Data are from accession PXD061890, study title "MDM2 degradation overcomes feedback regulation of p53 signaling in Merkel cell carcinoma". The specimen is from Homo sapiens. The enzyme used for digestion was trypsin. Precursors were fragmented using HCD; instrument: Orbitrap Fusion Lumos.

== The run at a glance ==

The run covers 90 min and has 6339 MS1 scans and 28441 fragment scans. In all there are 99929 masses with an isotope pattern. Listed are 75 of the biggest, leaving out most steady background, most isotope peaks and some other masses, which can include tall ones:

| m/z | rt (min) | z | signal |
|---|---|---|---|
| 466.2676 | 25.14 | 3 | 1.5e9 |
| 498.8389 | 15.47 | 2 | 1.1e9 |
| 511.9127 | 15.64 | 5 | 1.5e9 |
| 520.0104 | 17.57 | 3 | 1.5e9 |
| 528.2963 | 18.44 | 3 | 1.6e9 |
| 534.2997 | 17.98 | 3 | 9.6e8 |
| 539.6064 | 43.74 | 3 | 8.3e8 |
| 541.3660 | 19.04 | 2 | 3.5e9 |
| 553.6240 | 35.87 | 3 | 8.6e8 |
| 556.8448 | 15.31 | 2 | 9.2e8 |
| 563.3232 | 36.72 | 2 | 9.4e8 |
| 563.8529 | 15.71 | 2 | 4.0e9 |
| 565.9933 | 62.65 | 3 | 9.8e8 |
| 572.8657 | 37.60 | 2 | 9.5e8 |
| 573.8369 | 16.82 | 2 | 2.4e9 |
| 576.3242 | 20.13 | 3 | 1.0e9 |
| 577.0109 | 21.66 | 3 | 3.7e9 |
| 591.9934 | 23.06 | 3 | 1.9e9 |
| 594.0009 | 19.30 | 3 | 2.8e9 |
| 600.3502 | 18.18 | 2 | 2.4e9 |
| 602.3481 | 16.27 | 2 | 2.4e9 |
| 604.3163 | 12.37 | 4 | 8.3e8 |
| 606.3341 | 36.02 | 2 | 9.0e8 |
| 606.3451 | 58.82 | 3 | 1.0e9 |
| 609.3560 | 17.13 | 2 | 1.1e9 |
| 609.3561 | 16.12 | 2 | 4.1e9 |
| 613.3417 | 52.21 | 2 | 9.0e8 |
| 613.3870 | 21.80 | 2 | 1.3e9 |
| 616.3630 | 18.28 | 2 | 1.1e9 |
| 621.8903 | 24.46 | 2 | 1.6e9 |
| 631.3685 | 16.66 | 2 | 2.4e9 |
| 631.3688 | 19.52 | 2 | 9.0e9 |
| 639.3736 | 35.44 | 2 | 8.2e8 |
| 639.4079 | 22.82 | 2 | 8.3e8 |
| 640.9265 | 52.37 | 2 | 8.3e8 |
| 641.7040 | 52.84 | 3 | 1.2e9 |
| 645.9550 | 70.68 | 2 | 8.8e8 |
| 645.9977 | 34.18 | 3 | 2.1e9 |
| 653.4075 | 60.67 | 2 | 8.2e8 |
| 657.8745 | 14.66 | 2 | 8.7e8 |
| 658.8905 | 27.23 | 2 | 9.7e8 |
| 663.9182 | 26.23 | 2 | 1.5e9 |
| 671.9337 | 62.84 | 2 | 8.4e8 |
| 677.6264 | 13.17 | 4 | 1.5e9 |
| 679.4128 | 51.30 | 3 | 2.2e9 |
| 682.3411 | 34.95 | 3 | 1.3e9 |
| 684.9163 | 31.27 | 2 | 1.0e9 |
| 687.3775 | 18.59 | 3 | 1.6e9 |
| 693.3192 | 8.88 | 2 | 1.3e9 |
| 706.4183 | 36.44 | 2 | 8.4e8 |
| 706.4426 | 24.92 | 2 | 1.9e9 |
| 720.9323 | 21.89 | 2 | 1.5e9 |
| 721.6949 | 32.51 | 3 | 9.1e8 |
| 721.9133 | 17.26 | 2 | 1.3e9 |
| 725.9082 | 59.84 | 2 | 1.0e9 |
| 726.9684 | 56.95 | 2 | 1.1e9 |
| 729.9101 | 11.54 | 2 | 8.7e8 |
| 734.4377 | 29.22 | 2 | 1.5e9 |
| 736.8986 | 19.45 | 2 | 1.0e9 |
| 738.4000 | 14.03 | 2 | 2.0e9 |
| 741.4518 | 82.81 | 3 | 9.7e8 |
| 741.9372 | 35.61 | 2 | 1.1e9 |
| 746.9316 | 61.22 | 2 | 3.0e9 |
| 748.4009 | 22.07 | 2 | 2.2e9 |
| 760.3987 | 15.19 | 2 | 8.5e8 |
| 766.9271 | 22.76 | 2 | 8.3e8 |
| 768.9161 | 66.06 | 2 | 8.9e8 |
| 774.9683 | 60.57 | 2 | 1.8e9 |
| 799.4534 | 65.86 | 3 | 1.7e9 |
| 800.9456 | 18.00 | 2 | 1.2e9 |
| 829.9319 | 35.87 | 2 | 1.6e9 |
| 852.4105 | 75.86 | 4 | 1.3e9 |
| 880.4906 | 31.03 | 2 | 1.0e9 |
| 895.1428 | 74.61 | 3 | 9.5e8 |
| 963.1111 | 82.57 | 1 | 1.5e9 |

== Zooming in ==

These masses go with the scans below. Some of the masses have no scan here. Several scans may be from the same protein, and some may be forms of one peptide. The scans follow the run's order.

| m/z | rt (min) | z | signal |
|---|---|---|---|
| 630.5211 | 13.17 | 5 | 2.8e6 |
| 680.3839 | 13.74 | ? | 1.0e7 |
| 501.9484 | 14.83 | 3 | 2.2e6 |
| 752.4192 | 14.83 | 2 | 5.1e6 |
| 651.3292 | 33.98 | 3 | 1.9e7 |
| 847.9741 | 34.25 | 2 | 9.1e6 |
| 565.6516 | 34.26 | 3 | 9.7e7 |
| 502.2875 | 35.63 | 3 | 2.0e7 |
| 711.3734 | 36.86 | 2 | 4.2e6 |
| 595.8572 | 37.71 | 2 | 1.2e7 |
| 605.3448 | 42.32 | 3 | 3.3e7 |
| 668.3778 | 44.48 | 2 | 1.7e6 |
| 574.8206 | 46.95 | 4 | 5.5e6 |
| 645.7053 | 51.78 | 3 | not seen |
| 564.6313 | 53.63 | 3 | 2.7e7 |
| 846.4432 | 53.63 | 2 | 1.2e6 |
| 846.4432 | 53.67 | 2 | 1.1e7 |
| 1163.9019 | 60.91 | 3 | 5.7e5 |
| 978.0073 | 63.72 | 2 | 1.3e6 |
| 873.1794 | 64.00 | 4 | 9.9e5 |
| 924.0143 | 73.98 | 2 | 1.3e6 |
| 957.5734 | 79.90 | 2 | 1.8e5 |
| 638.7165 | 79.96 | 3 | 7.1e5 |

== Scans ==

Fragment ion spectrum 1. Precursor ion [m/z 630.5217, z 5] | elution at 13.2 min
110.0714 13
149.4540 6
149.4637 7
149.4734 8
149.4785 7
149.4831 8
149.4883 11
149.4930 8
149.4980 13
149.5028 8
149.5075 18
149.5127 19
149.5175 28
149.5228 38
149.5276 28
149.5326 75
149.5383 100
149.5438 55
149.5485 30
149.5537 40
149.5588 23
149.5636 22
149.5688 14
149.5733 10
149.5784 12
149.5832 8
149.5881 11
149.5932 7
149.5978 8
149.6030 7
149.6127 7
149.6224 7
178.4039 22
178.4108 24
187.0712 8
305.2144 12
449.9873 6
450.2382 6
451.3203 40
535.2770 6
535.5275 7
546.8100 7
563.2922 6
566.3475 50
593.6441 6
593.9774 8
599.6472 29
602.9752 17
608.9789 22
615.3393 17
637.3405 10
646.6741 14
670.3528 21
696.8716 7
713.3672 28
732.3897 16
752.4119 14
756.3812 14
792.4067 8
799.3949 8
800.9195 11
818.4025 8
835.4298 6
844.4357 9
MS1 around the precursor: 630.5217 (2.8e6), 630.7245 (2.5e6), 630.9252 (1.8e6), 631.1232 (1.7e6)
Annotation:
imm. H 110.0714
tag ion 305.2144
y1 451.3203
b7++ 546.8100
b12+++ 563.2922
y2 566.3475
b13+++ 608.9789
b8++ 615.3393
b14+++ 646.6741
b15+++ 670.3528
b9++ 696.8716
b16+++ 713.3672
b10++ 732.3897
y4 752.4119
b17+++ 756.3812
b11-NH3++ 792.4067
b18+++ 799.3949
b11++ 800.9195
b19+++ 818.4025
b12-H2O++ 835.4298
b12++ 844.4357
ID: [TMTpro]-NRPGLSYHYAHSHLAEEEGEDK[TMTpro] at M+1 (0.99)
Protein: Zinc finger protein ubi-d4 (DPF2, Q92785)

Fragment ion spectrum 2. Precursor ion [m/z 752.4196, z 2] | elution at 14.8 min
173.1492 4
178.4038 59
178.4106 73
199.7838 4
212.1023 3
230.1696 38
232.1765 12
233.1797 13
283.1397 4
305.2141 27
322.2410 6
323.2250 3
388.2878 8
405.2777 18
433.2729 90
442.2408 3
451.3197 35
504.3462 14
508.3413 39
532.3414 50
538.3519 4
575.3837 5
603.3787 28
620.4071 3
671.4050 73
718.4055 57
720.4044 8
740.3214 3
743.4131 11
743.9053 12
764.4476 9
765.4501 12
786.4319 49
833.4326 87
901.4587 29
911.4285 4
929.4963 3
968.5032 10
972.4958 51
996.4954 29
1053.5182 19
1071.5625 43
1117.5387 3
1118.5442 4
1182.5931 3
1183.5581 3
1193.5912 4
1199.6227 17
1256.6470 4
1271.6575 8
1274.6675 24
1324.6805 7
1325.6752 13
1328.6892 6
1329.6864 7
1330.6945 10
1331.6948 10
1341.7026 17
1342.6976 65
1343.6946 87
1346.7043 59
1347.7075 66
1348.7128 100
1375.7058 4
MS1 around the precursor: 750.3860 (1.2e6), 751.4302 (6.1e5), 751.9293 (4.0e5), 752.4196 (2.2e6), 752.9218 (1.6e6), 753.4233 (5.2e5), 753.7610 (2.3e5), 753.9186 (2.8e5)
Annotation:
tag ion 305.2141
a1 405.2777
b1 433.2729
y1 451.3197
a2 504.3462
y2 508.3413
b2 532.3414
a3 575.3837
b3 603.3787
y3 671.4050
b4 718.4055
parent-H2O++ 743.4131
parent-NH3++ 743.9053
y4 786.4319
b5 833.4326
y5 901.4587
a6 968.5032
y6 972.4958
b6 996.4954
b7 1053.5182
y7 1071.5625
ID: [TMTpro]-QVADDYGK[TMTpro] (0.99)
Protein: Probable ATP-dependent RNA helicase DDX17 (DDX17, Q92841)

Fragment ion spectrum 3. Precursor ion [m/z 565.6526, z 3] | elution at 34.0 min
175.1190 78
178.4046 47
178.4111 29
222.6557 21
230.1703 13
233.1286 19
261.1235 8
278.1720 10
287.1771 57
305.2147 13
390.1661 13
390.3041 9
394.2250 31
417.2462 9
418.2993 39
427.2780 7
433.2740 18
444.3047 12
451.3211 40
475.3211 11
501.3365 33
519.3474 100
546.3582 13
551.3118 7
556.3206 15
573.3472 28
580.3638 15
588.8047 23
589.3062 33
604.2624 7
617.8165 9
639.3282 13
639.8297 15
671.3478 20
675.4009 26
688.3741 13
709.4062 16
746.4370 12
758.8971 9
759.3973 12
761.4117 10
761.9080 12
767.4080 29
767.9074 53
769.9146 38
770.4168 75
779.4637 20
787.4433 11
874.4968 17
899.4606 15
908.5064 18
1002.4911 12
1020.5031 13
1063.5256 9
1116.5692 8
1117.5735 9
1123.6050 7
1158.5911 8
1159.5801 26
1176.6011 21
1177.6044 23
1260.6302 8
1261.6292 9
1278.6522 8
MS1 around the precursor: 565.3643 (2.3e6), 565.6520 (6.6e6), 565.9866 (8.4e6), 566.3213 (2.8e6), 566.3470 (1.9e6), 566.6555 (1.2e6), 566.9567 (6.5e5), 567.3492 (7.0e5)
Annotation:
y1 175.1190
y3++ 222.6557
int PY-CO 233.1286
int PY 261.1235
y4-H2O++ 278.1720
y4++ 287.1771
tag ion 305.2147
int PYE 390.1661
a1 390.3041
y6++ 394.2250
b1 418.2993
y3-NH3 427.2780
y3 444.3047
b2-H2O 501.3365
b2 519.3474
y4-NH3 556.3206
y4 573.3472
y9++ 588.8047
y9++ 13C 589.3062
int PYEVD 604.2624
y10++ 639.3282
y10++ 13C 639.8297
y5-NH3 671.3478
y5 688.3741
y6-NH3 770.4168
b4 779.4637
y6 787.4433
y7-NH3 899.4606
b5 908.5064
y9-H2O 1158.5911
y9-NH3 1159.5801
y9 1176.6011
y9 13C 1177.6044
y10-NH3 1260.6302
y10-NH3 13C 1261.6292
ID: [TMTpro]-LTPYEVDELRR (0.99)
Protein: Probable ATP-dependent RNA helicase DDX17 (DDX17, Q92841)

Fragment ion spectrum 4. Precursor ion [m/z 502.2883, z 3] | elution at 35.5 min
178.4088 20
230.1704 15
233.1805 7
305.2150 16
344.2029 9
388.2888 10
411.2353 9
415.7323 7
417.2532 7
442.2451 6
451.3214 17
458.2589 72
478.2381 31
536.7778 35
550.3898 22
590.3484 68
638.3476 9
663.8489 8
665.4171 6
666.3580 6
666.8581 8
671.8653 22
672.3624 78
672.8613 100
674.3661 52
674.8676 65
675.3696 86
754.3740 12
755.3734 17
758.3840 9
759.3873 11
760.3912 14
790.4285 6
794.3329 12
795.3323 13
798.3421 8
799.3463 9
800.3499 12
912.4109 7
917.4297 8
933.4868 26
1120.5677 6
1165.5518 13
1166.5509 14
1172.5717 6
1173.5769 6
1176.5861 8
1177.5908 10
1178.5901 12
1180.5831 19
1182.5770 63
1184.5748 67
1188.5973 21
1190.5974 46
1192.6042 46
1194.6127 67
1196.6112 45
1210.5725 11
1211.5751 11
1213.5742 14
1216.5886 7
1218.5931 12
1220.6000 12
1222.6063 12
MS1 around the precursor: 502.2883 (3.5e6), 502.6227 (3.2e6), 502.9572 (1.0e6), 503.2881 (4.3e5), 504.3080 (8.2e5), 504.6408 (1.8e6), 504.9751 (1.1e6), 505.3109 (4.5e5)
Annotation: none made
ID: no reliable match

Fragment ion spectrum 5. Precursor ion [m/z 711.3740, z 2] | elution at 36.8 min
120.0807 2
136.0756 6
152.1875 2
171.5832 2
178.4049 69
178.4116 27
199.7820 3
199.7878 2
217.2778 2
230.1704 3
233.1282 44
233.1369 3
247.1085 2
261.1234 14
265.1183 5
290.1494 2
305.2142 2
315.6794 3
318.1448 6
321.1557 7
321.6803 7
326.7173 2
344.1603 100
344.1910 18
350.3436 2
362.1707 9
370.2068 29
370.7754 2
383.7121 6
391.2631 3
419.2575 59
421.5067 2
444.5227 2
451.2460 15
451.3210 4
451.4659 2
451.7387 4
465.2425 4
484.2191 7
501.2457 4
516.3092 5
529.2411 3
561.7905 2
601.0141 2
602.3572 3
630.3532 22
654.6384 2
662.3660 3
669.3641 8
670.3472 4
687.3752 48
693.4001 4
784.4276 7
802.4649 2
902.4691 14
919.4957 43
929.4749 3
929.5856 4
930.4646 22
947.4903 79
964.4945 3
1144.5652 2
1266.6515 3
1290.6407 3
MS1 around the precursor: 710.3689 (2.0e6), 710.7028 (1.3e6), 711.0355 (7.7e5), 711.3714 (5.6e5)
Annotation: none made
ID: no peptide assigned

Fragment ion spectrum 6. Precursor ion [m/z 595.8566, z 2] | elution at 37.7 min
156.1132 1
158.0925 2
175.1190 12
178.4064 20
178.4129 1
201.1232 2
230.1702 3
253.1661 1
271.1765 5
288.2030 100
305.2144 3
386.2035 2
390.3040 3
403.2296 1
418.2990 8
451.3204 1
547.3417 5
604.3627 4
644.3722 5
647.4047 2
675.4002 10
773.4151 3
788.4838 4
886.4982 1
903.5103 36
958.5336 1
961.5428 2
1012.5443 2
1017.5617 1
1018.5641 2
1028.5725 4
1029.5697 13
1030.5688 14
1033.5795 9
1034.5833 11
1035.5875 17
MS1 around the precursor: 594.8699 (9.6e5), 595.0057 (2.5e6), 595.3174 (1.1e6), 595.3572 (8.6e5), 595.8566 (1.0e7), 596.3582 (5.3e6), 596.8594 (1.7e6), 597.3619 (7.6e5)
Annotation:
y1-NH3 158.0925
y1 175.1190
y2-NH3 271.1765
y2 288.2030
tag ion 305.2144
y3-NH3 386.2035
a1 390.3040
y3 403.2296
b1 418.2990
b2 547.3417
b3 604.3627
y6 644.3722
a4 647.4047
b4 675.4002
y7 773.4151
b5 788.4838
b6 903.5103
ID: [TMTpro]-IEGAIDIR (0.99)
Protein: 1-phosphatidylinositol 4,5-bisphosphate phosphodiesterase gamma-1 (PLCG1, P19174)

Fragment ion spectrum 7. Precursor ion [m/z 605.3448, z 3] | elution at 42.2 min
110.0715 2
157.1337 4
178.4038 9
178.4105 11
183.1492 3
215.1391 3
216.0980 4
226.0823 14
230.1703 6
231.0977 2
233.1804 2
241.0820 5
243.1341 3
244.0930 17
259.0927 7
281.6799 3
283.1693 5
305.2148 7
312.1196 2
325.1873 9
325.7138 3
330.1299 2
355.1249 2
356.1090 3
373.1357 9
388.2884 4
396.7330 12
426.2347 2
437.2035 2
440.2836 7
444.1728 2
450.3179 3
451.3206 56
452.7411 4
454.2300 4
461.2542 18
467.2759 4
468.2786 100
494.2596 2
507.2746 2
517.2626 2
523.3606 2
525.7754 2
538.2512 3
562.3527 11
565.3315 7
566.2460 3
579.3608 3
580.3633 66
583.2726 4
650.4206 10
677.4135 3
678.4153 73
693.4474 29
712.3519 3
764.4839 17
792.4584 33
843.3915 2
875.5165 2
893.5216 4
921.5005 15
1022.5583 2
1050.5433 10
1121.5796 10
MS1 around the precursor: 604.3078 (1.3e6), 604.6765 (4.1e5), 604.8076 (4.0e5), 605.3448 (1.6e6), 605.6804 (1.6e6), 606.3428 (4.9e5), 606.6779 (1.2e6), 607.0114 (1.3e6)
Annotation:
int LE-CO 215.1391
int NE-CO 216.0980
int NE-H2O 226.0823
int EE-CO 231.0977
int EE-H2O 241.0820
int LE 243.1341
int NE 244.0930
int EE 259.0927
y2-H2O++ 281.6799
tag ion 305.2148
int EEA-H2O 312.1196
int PIN 325.1873
int EEA 330.1299
int NEE-H2O 355.1249
int NEE 373.1357
a1 440.2836
int NEEA 444.1728
y1 451.3206
int PINE 454.2300
b1 468.2786
y2-H2O 562.3527
b2 565.3315
y2 580.3633
int PINEE 583.2726
a3 650.4206
b3 678.4153
y3 693.4474
y4 764.4839
b4 792.4584
y5-H2O 875.5165
y5 893.5216
b5 921.5005
b6 1050.5433
b7 1121.5796
ID: [TMTpro]-YPINEEALEK[TMTpro] (0.99)
Protein: 1-phosphatidylinositol 4,5-bisphosphate phosphodiesterase gamma-1 (PLCG1, P19174)

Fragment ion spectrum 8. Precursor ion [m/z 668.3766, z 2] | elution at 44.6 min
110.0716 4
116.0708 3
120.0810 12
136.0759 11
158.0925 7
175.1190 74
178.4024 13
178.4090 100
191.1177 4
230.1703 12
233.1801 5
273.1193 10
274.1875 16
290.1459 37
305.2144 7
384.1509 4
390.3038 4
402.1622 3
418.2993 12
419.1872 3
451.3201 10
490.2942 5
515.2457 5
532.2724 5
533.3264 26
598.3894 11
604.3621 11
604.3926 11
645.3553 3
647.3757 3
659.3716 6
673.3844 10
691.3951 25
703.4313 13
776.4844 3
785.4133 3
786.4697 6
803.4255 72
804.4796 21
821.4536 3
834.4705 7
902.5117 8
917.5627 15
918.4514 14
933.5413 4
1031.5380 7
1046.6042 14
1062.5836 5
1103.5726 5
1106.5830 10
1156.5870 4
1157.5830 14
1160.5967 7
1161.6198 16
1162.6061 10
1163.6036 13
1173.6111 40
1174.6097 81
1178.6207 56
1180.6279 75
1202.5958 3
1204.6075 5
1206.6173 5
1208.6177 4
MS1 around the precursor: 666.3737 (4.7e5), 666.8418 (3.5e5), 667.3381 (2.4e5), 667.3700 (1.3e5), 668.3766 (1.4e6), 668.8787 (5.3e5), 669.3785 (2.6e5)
Annotation:
y1-NH3 158.0925
y1 175.1190
y2-NH3 273.1193
y2 290.1459
tag ion 305.2144
a1 390.3038
y3-NH3 402.1622
b1 418.2993
y3 419.1872
y4-NH3 515.2457
y4 532.2724
b2 533.3264
b3 604.3621
y5 645.3553
parent-H2O++ 659.3716
b4-H2O 673.3844
b4 691.3951
a5 776.4844
y7-H2O 785.4133
b5-H2O 786.4697
y7 803.4255
b5 804.4796
b6 917.5627
y8 918.4514
b7 1046.6042
ID: [TMTpro]-LDASILEDR (0.99)
Protein: Zinc finger protein ubi-d4 (DPF2, Q92785)

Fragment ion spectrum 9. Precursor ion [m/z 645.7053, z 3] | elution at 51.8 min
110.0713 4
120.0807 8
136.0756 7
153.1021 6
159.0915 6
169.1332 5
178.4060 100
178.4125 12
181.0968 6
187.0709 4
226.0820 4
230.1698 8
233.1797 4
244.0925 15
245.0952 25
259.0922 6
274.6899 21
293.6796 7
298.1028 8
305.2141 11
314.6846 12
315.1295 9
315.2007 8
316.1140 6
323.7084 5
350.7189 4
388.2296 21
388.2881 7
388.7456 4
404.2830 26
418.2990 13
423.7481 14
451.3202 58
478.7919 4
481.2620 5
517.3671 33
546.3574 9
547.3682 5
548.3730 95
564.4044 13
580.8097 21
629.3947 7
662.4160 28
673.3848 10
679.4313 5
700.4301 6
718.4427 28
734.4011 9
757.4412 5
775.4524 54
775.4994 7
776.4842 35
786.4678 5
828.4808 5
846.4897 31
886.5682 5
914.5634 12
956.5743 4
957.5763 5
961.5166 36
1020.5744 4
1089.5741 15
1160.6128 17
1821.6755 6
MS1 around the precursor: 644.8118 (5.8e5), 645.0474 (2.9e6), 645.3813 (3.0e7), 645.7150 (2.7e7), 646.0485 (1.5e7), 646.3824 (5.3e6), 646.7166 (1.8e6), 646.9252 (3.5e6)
Annotation:
int AN[Deamidated] 187.0709
int N[Deamidated]Q 244.0925
int EE 259.0922
y2++ 274.6899
int EAN[Deamidated]-H2O 298.1028
tag ion 305.2141
int AN[Deamidated]Q 315.1295
int EAN[Deamidated] 316.1140
b1 404.2830
y1 451.3202
b2 517.3671
y2 548.3730
y3 662.4160
b4-H2O 757.4412
b4 775.4524
y4 775.4994
b5-H2O 828.4808
b5 846.4897
y6-NH3 957.5763
b6 961.5166
b7 1089.5741
b8 1160.6128
ID: [TMTpro]-VLEEAN[Deamidated]QAINPK[TMTpro] (0.99)
Protein: Probable ATP-dependent RNA helicase DDX17 (DDX17, Q92841)

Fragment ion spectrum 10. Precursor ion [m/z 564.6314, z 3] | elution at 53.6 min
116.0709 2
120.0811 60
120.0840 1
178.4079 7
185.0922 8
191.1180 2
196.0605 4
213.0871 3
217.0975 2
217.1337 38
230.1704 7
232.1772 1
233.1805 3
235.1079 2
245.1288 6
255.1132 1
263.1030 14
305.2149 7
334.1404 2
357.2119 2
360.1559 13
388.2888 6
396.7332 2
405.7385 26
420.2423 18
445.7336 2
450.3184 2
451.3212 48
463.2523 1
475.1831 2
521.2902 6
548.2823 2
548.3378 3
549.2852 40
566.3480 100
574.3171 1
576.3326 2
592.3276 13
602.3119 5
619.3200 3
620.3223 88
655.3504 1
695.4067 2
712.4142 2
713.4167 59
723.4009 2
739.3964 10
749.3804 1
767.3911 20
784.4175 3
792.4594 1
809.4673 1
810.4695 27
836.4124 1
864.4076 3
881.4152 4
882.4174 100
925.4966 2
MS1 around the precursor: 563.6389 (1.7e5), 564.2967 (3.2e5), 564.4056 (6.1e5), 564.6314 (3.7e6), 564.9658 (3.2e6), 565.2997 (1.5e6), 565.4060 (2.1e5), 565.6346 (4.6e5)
Annotation:
imm. F 120.0811
int DP-CO 185.0922
int DP 213.0871
int PF-CO 217.1337
int FD-CO 235.1079
int PF 245.1288
int FD 263.1030
tag ion 305.2149
int AFD 334.1404
y3++ 357.2119
int FDP 360.1559
y4-H2O++ 396.7332
y4++ 405.7385
b1 420.2423
y1 451.3212
y5++ 463.2523
int DPFD 475.1831
a2 521.2902
y2-H2O 548.3378
b2 549.2852
y2 566.3480
a3 592.3276
b3-H2O 602.3119
b3 620.3223
y3-H2O 695.4067
y3 713.4167
a4 739.3964
b4-H2O 749.3804
b4 767.3911
y4-H2O 792.4594
y4 810.4695
b5-H2O 864.4076
b5 882.4174
y5 925.4966
ID: [TMTpro]-DEAFDPFDK[TMTpro] (0.99)
Protein: 1-phosphatidylinositol 4,5-bisphosphate phosphodiesterase gamma-1 (PLCG1, P19174)

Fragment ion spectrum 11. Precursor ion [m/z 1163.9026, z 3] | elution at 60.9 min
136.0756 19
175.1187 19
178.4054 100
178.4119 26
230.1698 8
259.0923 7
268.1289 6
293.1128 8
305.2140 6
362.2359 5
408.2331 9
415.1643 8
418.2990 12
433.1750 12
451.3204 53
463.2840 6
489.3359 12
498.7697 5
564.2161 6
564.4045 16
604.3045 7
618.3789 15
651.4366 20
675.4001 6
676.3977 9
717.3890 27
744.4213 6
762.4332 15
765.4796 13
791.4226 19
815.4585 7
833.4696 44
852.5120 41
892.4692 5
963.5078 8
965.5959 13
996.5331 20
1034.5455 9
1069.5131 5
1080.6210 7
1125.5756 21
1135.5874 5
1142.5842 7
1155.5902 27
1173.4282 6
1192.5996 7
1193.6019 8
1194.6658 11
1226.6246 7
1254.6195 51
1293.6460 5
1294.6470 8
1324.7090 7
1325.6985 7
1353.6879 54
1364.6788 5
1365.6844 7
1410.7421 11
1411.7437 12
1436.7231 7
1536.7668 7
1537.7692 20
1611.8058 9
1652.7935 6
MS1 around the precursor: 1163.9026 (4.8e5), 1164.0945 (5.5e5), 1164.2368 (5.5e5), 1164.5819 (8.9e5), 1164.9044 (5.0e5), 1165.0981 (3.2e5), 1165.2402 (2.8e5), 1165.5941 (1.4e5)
Annotation:
imm. Y 136.0756
int EE 259.0923
int YE 293.1128
tag ion 305.2140
b1 418.2990
int PTSM[Oxidation] 433.1750
y1 451.3204
b2 489.3359
int PTSM[Oxidation]M 564.2161
y2 564.4045
b3 618.3789
y3 651.4366
b4 675.4001
b5-H2O 744.4213
b5 762.4332
y4 765.4796
b6-H2O 815.4585
b6 833.4696
y5 852.5120
y6 965.5959
b7 996.5331
y7 1080.6210
b8 1125.5756
y8 1194.6658
a9 1226.6246
b9 1254.6195
a10 1325.6985
b10 1353.6879
y10 1410.7421
y10 13C 1411.7437
ID: [TMTpro]-LAEGSAYEEVPTSM[Oxidation]MYSENDISNSIK[TMTpro] (0.50) / [TMTpro]-LAEGSAYEEVPTSMM[Oxidation]YSENDISNSIK[TMTpro] (0.50)
Protein: 1-phosphatidylinositol 4,5-bisphosphate phosphodiesterase gamma-1 (PLCG1, P19174)

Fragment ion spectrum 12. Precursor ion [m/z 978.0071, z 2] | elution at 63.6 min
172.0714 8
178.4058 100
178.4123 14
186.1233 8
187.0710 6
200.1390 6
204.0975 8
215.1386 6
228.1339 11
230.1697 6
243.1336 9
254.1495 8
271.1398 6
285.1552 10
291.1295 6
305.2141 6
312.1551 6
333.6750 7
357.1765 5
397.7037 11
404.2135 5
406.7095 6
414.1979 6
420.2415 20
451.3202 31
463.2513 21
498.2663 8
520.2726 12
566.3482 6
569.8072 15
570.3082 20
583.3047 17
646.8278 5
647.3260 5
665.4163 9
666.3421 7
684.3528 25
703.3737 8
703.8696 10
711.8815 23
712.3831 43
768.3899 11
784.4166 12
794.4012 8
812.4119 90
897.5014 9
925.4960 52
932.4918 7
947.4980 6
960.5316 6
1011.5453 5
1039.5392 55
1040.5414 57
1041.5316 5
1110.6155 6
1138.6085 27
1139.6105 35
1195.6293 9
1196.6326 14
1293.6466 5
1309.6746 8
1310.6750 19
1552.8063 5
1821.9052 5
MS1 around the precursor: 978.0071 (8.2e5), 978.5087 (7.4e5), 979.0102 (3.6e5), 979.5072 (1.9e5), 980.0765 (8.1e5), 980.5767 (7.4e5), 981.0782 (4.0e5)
Annotation:
y2-NH3 187.0710
y2 204.0975
int NVG 271.1398
int GNL 285.1552
y3 291.1295
tag ion 305.2141
int NLE 357.1765
y4 404.2135
int GNLE 414.1979
b1 420.2415
b2 583.3047
b3-H2O 666.3421
b3 684.3528
a4 784.4166
b4-H2O 794.4012
b4 812.4119
a5 897.5014
b5 925.4960
a6 1011.5453
b6 1039.5392
b6 13C 1040.5414
a7 1110.6155
b7 1138.6085
b7 13C 1139.6105
b8 1195.6293
b9 1309.6746
ID: [TMTpro]-DYTQINVGNLELSAN (0.99)
Protein: Probable ATP-dependent RNA helicase DDX17 (DDX17, Q92841)

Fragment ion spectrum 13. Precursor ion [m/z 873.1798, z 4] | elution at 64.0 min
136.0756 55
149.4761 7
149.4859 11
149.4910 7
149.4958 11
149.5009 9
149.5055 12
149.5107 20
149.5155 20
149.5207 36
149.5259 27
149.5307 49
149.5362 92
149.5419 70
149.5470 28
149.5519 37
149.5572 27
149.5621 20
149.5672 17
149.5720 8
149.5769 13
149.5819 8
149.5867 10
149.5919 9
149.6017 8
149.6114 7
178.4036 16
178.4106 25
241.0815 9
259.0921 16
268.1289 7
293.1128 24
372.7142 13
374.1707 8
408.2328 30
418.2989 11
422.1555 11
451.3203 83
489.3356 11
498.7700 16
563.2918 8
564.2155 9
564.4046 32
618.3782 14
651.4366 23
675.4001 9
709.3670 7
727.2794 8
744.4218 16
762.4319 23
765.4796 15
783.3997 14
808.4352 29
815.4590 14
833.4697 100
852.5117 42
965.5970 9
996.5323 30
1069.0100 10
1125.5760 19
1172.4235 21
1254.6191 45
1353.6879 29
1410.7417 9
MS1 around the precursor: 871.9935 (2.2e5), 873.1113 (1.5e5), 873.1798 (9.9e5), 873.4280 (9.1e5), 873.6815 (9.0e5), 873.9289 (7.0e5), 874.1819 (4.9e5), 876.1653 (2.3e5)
Annotation:
imm. Y 136.0756
int EE-H2O 241.0815
int EE 259.0921
int YE 293.1128
b1 418.2989
int YEE 422.1555
y1 451.3203
b2 489.3356
int PTSM[Oxidation]M 564.2155
y2 564.4046
b3 618.3782
y3 651.4366
b4 675.4001
int PTSM[Oxidation]MY 727.2794
b5-H2O 744.4218
b5 762.4319
y4 765.4796
b6-H2O 815.4590
b6 833.4697
y5 852.5117
y6 965.5970
b7 996.5323
y16++ 1069.0100
b8 1125.5760
b9 1254.6191
b10 1353.6879
y10 1410.7417
ID: [TMTpro]-LAEGSAYEEVPTSM[Oxidation]MYSENDISNSIK[TMTpro] (0.55) / [TMTpro]-LAEGSAYEEVPTSMM[Oxidation]YSENDISNSIK[TMTpro] (0.45)
Protein: 1-phosphatidylinositol 4,5-bisphosphate phosphodiesterase gamma-1 (PLCG1, P19174)

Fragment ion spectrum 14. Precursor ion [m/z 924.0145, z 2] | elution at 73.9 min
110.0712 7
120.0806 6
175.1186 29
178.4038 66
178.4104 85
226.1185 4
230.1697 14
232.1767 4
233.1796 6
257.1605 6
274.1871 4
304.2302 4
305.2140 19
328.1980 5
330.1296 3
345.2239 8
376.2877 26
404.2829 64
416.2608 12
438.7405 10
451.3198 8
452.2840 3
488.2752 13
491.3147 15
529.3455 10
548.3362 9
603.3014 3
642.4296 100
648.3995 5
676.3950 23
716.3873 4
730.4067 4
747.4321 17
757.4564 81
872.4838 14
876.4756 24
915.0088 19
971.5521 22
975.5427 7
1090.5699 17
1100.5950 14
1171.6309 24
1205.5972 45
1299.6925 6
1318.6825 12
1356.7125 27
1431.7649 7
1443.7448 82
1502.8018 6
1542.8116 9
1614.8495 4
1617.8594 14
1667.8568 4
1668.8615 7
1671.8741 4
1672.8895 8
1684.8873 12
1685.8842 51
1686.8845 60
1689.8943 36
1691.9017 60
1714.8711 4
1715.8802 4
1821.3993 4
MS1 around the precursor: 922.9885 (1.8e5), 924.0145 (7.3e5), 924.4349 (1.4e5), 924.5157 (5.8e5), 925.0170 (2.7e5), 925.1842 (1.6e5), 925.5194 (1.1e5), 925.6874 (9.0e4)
Annotation:
y1 175.1186
y2-NH3 257.1605
y2 274.1871
tag ion 305.2140
y3-NH3 328.1980
int VDD 330.1296
y3 345.2239
a1 376.2877
b1 404.2829
y4 416.2608
b2 491.3147
y5 529.3455
b3 548.3362
y6 642.4296
a4 648.3995
b4 676.3950
b5-NH3 730.4067
b5 747.4321
y7 757.4564
y8 872.4838
b6 876.4756
parent-H2O++ 915.0088
y9 971.5521
b7 975.5427
b8 1090.5699
y10 1100.5950
y11 1171.6309
b9 1205.5972
y12 1299.6925
b10 1318.6825
y13 1356.7125
b11 1431.7649
y14 1443.7448
b12 1502.8018
ID: [TMTpro]-VSGQAEVDDILAAVR (0.99)
Protein: Selenocysteine lyase (SCLY, Q96I15)

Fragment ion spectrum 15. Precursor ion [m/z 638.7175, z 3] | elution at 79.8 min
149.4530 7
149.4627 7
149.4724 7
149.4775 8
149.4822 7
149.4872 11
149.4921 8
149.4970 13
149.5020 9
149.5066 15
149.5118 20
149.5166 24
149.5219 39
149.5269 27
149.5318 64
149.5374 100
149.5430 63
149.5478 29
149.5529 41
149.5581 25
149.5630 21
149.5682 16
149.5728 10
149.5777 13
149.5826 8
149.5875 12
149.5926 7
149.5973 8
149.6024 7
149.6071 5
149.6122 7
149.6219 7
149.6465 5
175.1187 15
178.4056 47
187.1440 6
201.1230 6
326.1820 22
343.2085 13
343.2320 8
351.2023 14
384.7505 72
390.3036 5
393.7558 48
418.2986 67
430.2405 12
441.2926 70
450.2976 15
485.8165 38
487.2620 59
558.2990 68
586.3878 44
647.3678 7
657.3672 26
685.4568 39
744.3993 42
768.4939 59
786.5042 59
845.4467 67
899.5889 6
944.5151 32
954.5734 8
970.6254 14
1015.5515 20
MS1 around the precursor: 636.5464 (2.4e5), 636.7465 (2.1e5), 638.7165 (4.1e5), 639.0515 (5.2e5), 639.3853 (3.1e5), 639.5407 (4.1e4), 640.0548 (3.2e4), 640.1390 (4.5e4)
Annotation:
y1 175.1187
int VT 201.1230
y3-NH3 326.1820
y3 343.2085
a1 390.3036
b1 418.2986
y4 430.2405
y5 487.2620
y6 558.2990
b3 586.3878
y7 657.3672
b4 685.4568
y8 744.3993
b5-H2O 768.4939
b5 786.5042
y9 845.4467
b6 899.5889
y10 944.5151
b7 970.6254
y11 1015.5515
ID: [TMTpro]-IPAVTLAVTSVAGSPAR (0.99)
Protein: Microtubule cross-linking factor 1 (MTCL1, Q9Y4B5)

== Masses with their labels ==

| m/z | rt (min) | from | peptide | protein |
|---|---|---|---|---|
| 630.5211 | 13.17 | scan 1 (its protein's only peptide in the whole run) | [TMTpro]-NRPGLSYHYAHSHLAEEEGEDK[TMTpro] at M+1 | DPF2 (rests on one peptide) |
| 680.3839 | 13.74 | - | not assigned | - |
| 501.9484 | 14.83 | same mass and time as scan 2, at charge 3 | [TMTpro]-QVADDYGK[TMTpro] | DDX17 |
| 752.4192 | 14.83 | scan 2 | [TMTpro]-QVADDYGK[TMTpro] | DDX17 |
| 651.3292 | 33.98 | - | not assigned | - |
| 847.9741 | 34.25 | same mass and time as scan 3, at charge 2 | [TMTpro]-LTPYEVDELRR | DDX17 |
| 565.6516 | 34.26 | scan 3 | [TMTpro]-LTPYEVDELRR | DDX17 |
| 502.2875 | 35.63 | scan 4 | not assigned | - |
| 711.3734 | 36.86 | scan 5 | not assigned | - |
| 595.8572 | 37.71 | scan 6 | [TMTpro]-IEGAIDIR | PLCG1 |
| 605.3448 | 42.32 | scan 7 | [TMTpro]-YPINEEALEK[TMTpro] | PLCG1 |
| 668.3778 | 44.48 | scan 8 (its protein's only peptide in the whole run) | [TMTpro]-LDASILEDR | DPF2 (rests on one peptide) |
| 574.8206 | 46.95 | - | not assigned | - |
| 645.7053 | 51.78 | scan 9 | [TMTpro]-VLEEAN[Deamidated]QAINPK[TMTpro] | DDX17 |
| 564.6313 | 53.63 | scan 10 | [TMTpro]-DEAFDPFDK[TMTpro] | PLCG1 |
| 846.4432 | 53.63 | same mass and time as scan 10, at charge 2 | [TMTpro]-DEAFDPFDK[TMTpro] | PLCG1 |
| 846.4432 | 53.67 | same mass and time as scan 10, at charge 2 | [TMTpro]-DEAFDPFDK[TMTpro] | PLCG1 |
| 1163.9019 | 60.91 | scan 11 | [TMTpro]-LAEGSAYEEVPTSM[Oxidation]MYSENDISNSIK[TMTpro] (site uncertain) | PLCG1 |
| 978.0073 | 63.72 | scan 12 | [TMTpro]-DYTQINVGNLELSAN | DDX17 |
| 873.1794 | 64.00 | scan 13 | [TMTpro]-LAEGSAYEEVPTSM[Oxidation]MYSENDISNSIK[TMTpro] (site uncertain) | PLCG1 |
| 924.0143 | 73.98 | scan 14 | [TMTpro]-VSGQAEVDDILAAVR | SCLY |
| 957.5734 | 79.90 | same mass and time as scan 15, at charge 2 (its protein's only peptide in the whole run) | [TMTpro]-IPAVTLAVTSVAGSPAR | MTCL1 (rests on one peptide) |
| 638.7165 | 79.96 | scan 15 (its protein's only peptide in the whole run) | [TMTpro]-IPAVTLAVTSVAGSPAR | MTCL1 (rests on one peptide) |

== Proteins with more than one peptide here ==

- Scans 1 and 8: 2 peptides of Zinc finger protein ubi-d4 (DPF2, Q92785). These scans cover residues 197-205 and 220-241 of its 391 residues.
- Scans 2, 3, 9 and 12: 4 peptides of Probable ATP-dependent RNA helicase DDX17 (DDX17, Q92841). These scans cover residues 144-154, 262-269, 373-387 and 536-547 of its 729 residues.
- Scans 6, 7, 10, 11 and 13: 4 peptides of 1-phosphatidylinositol 4,5-bisphosphate phosphodiesterase gamma-1 (PLCG1, P19174). These scans cover residues 69-76, 466-491, 754-763 and 1071-1079 of its 1290 residues.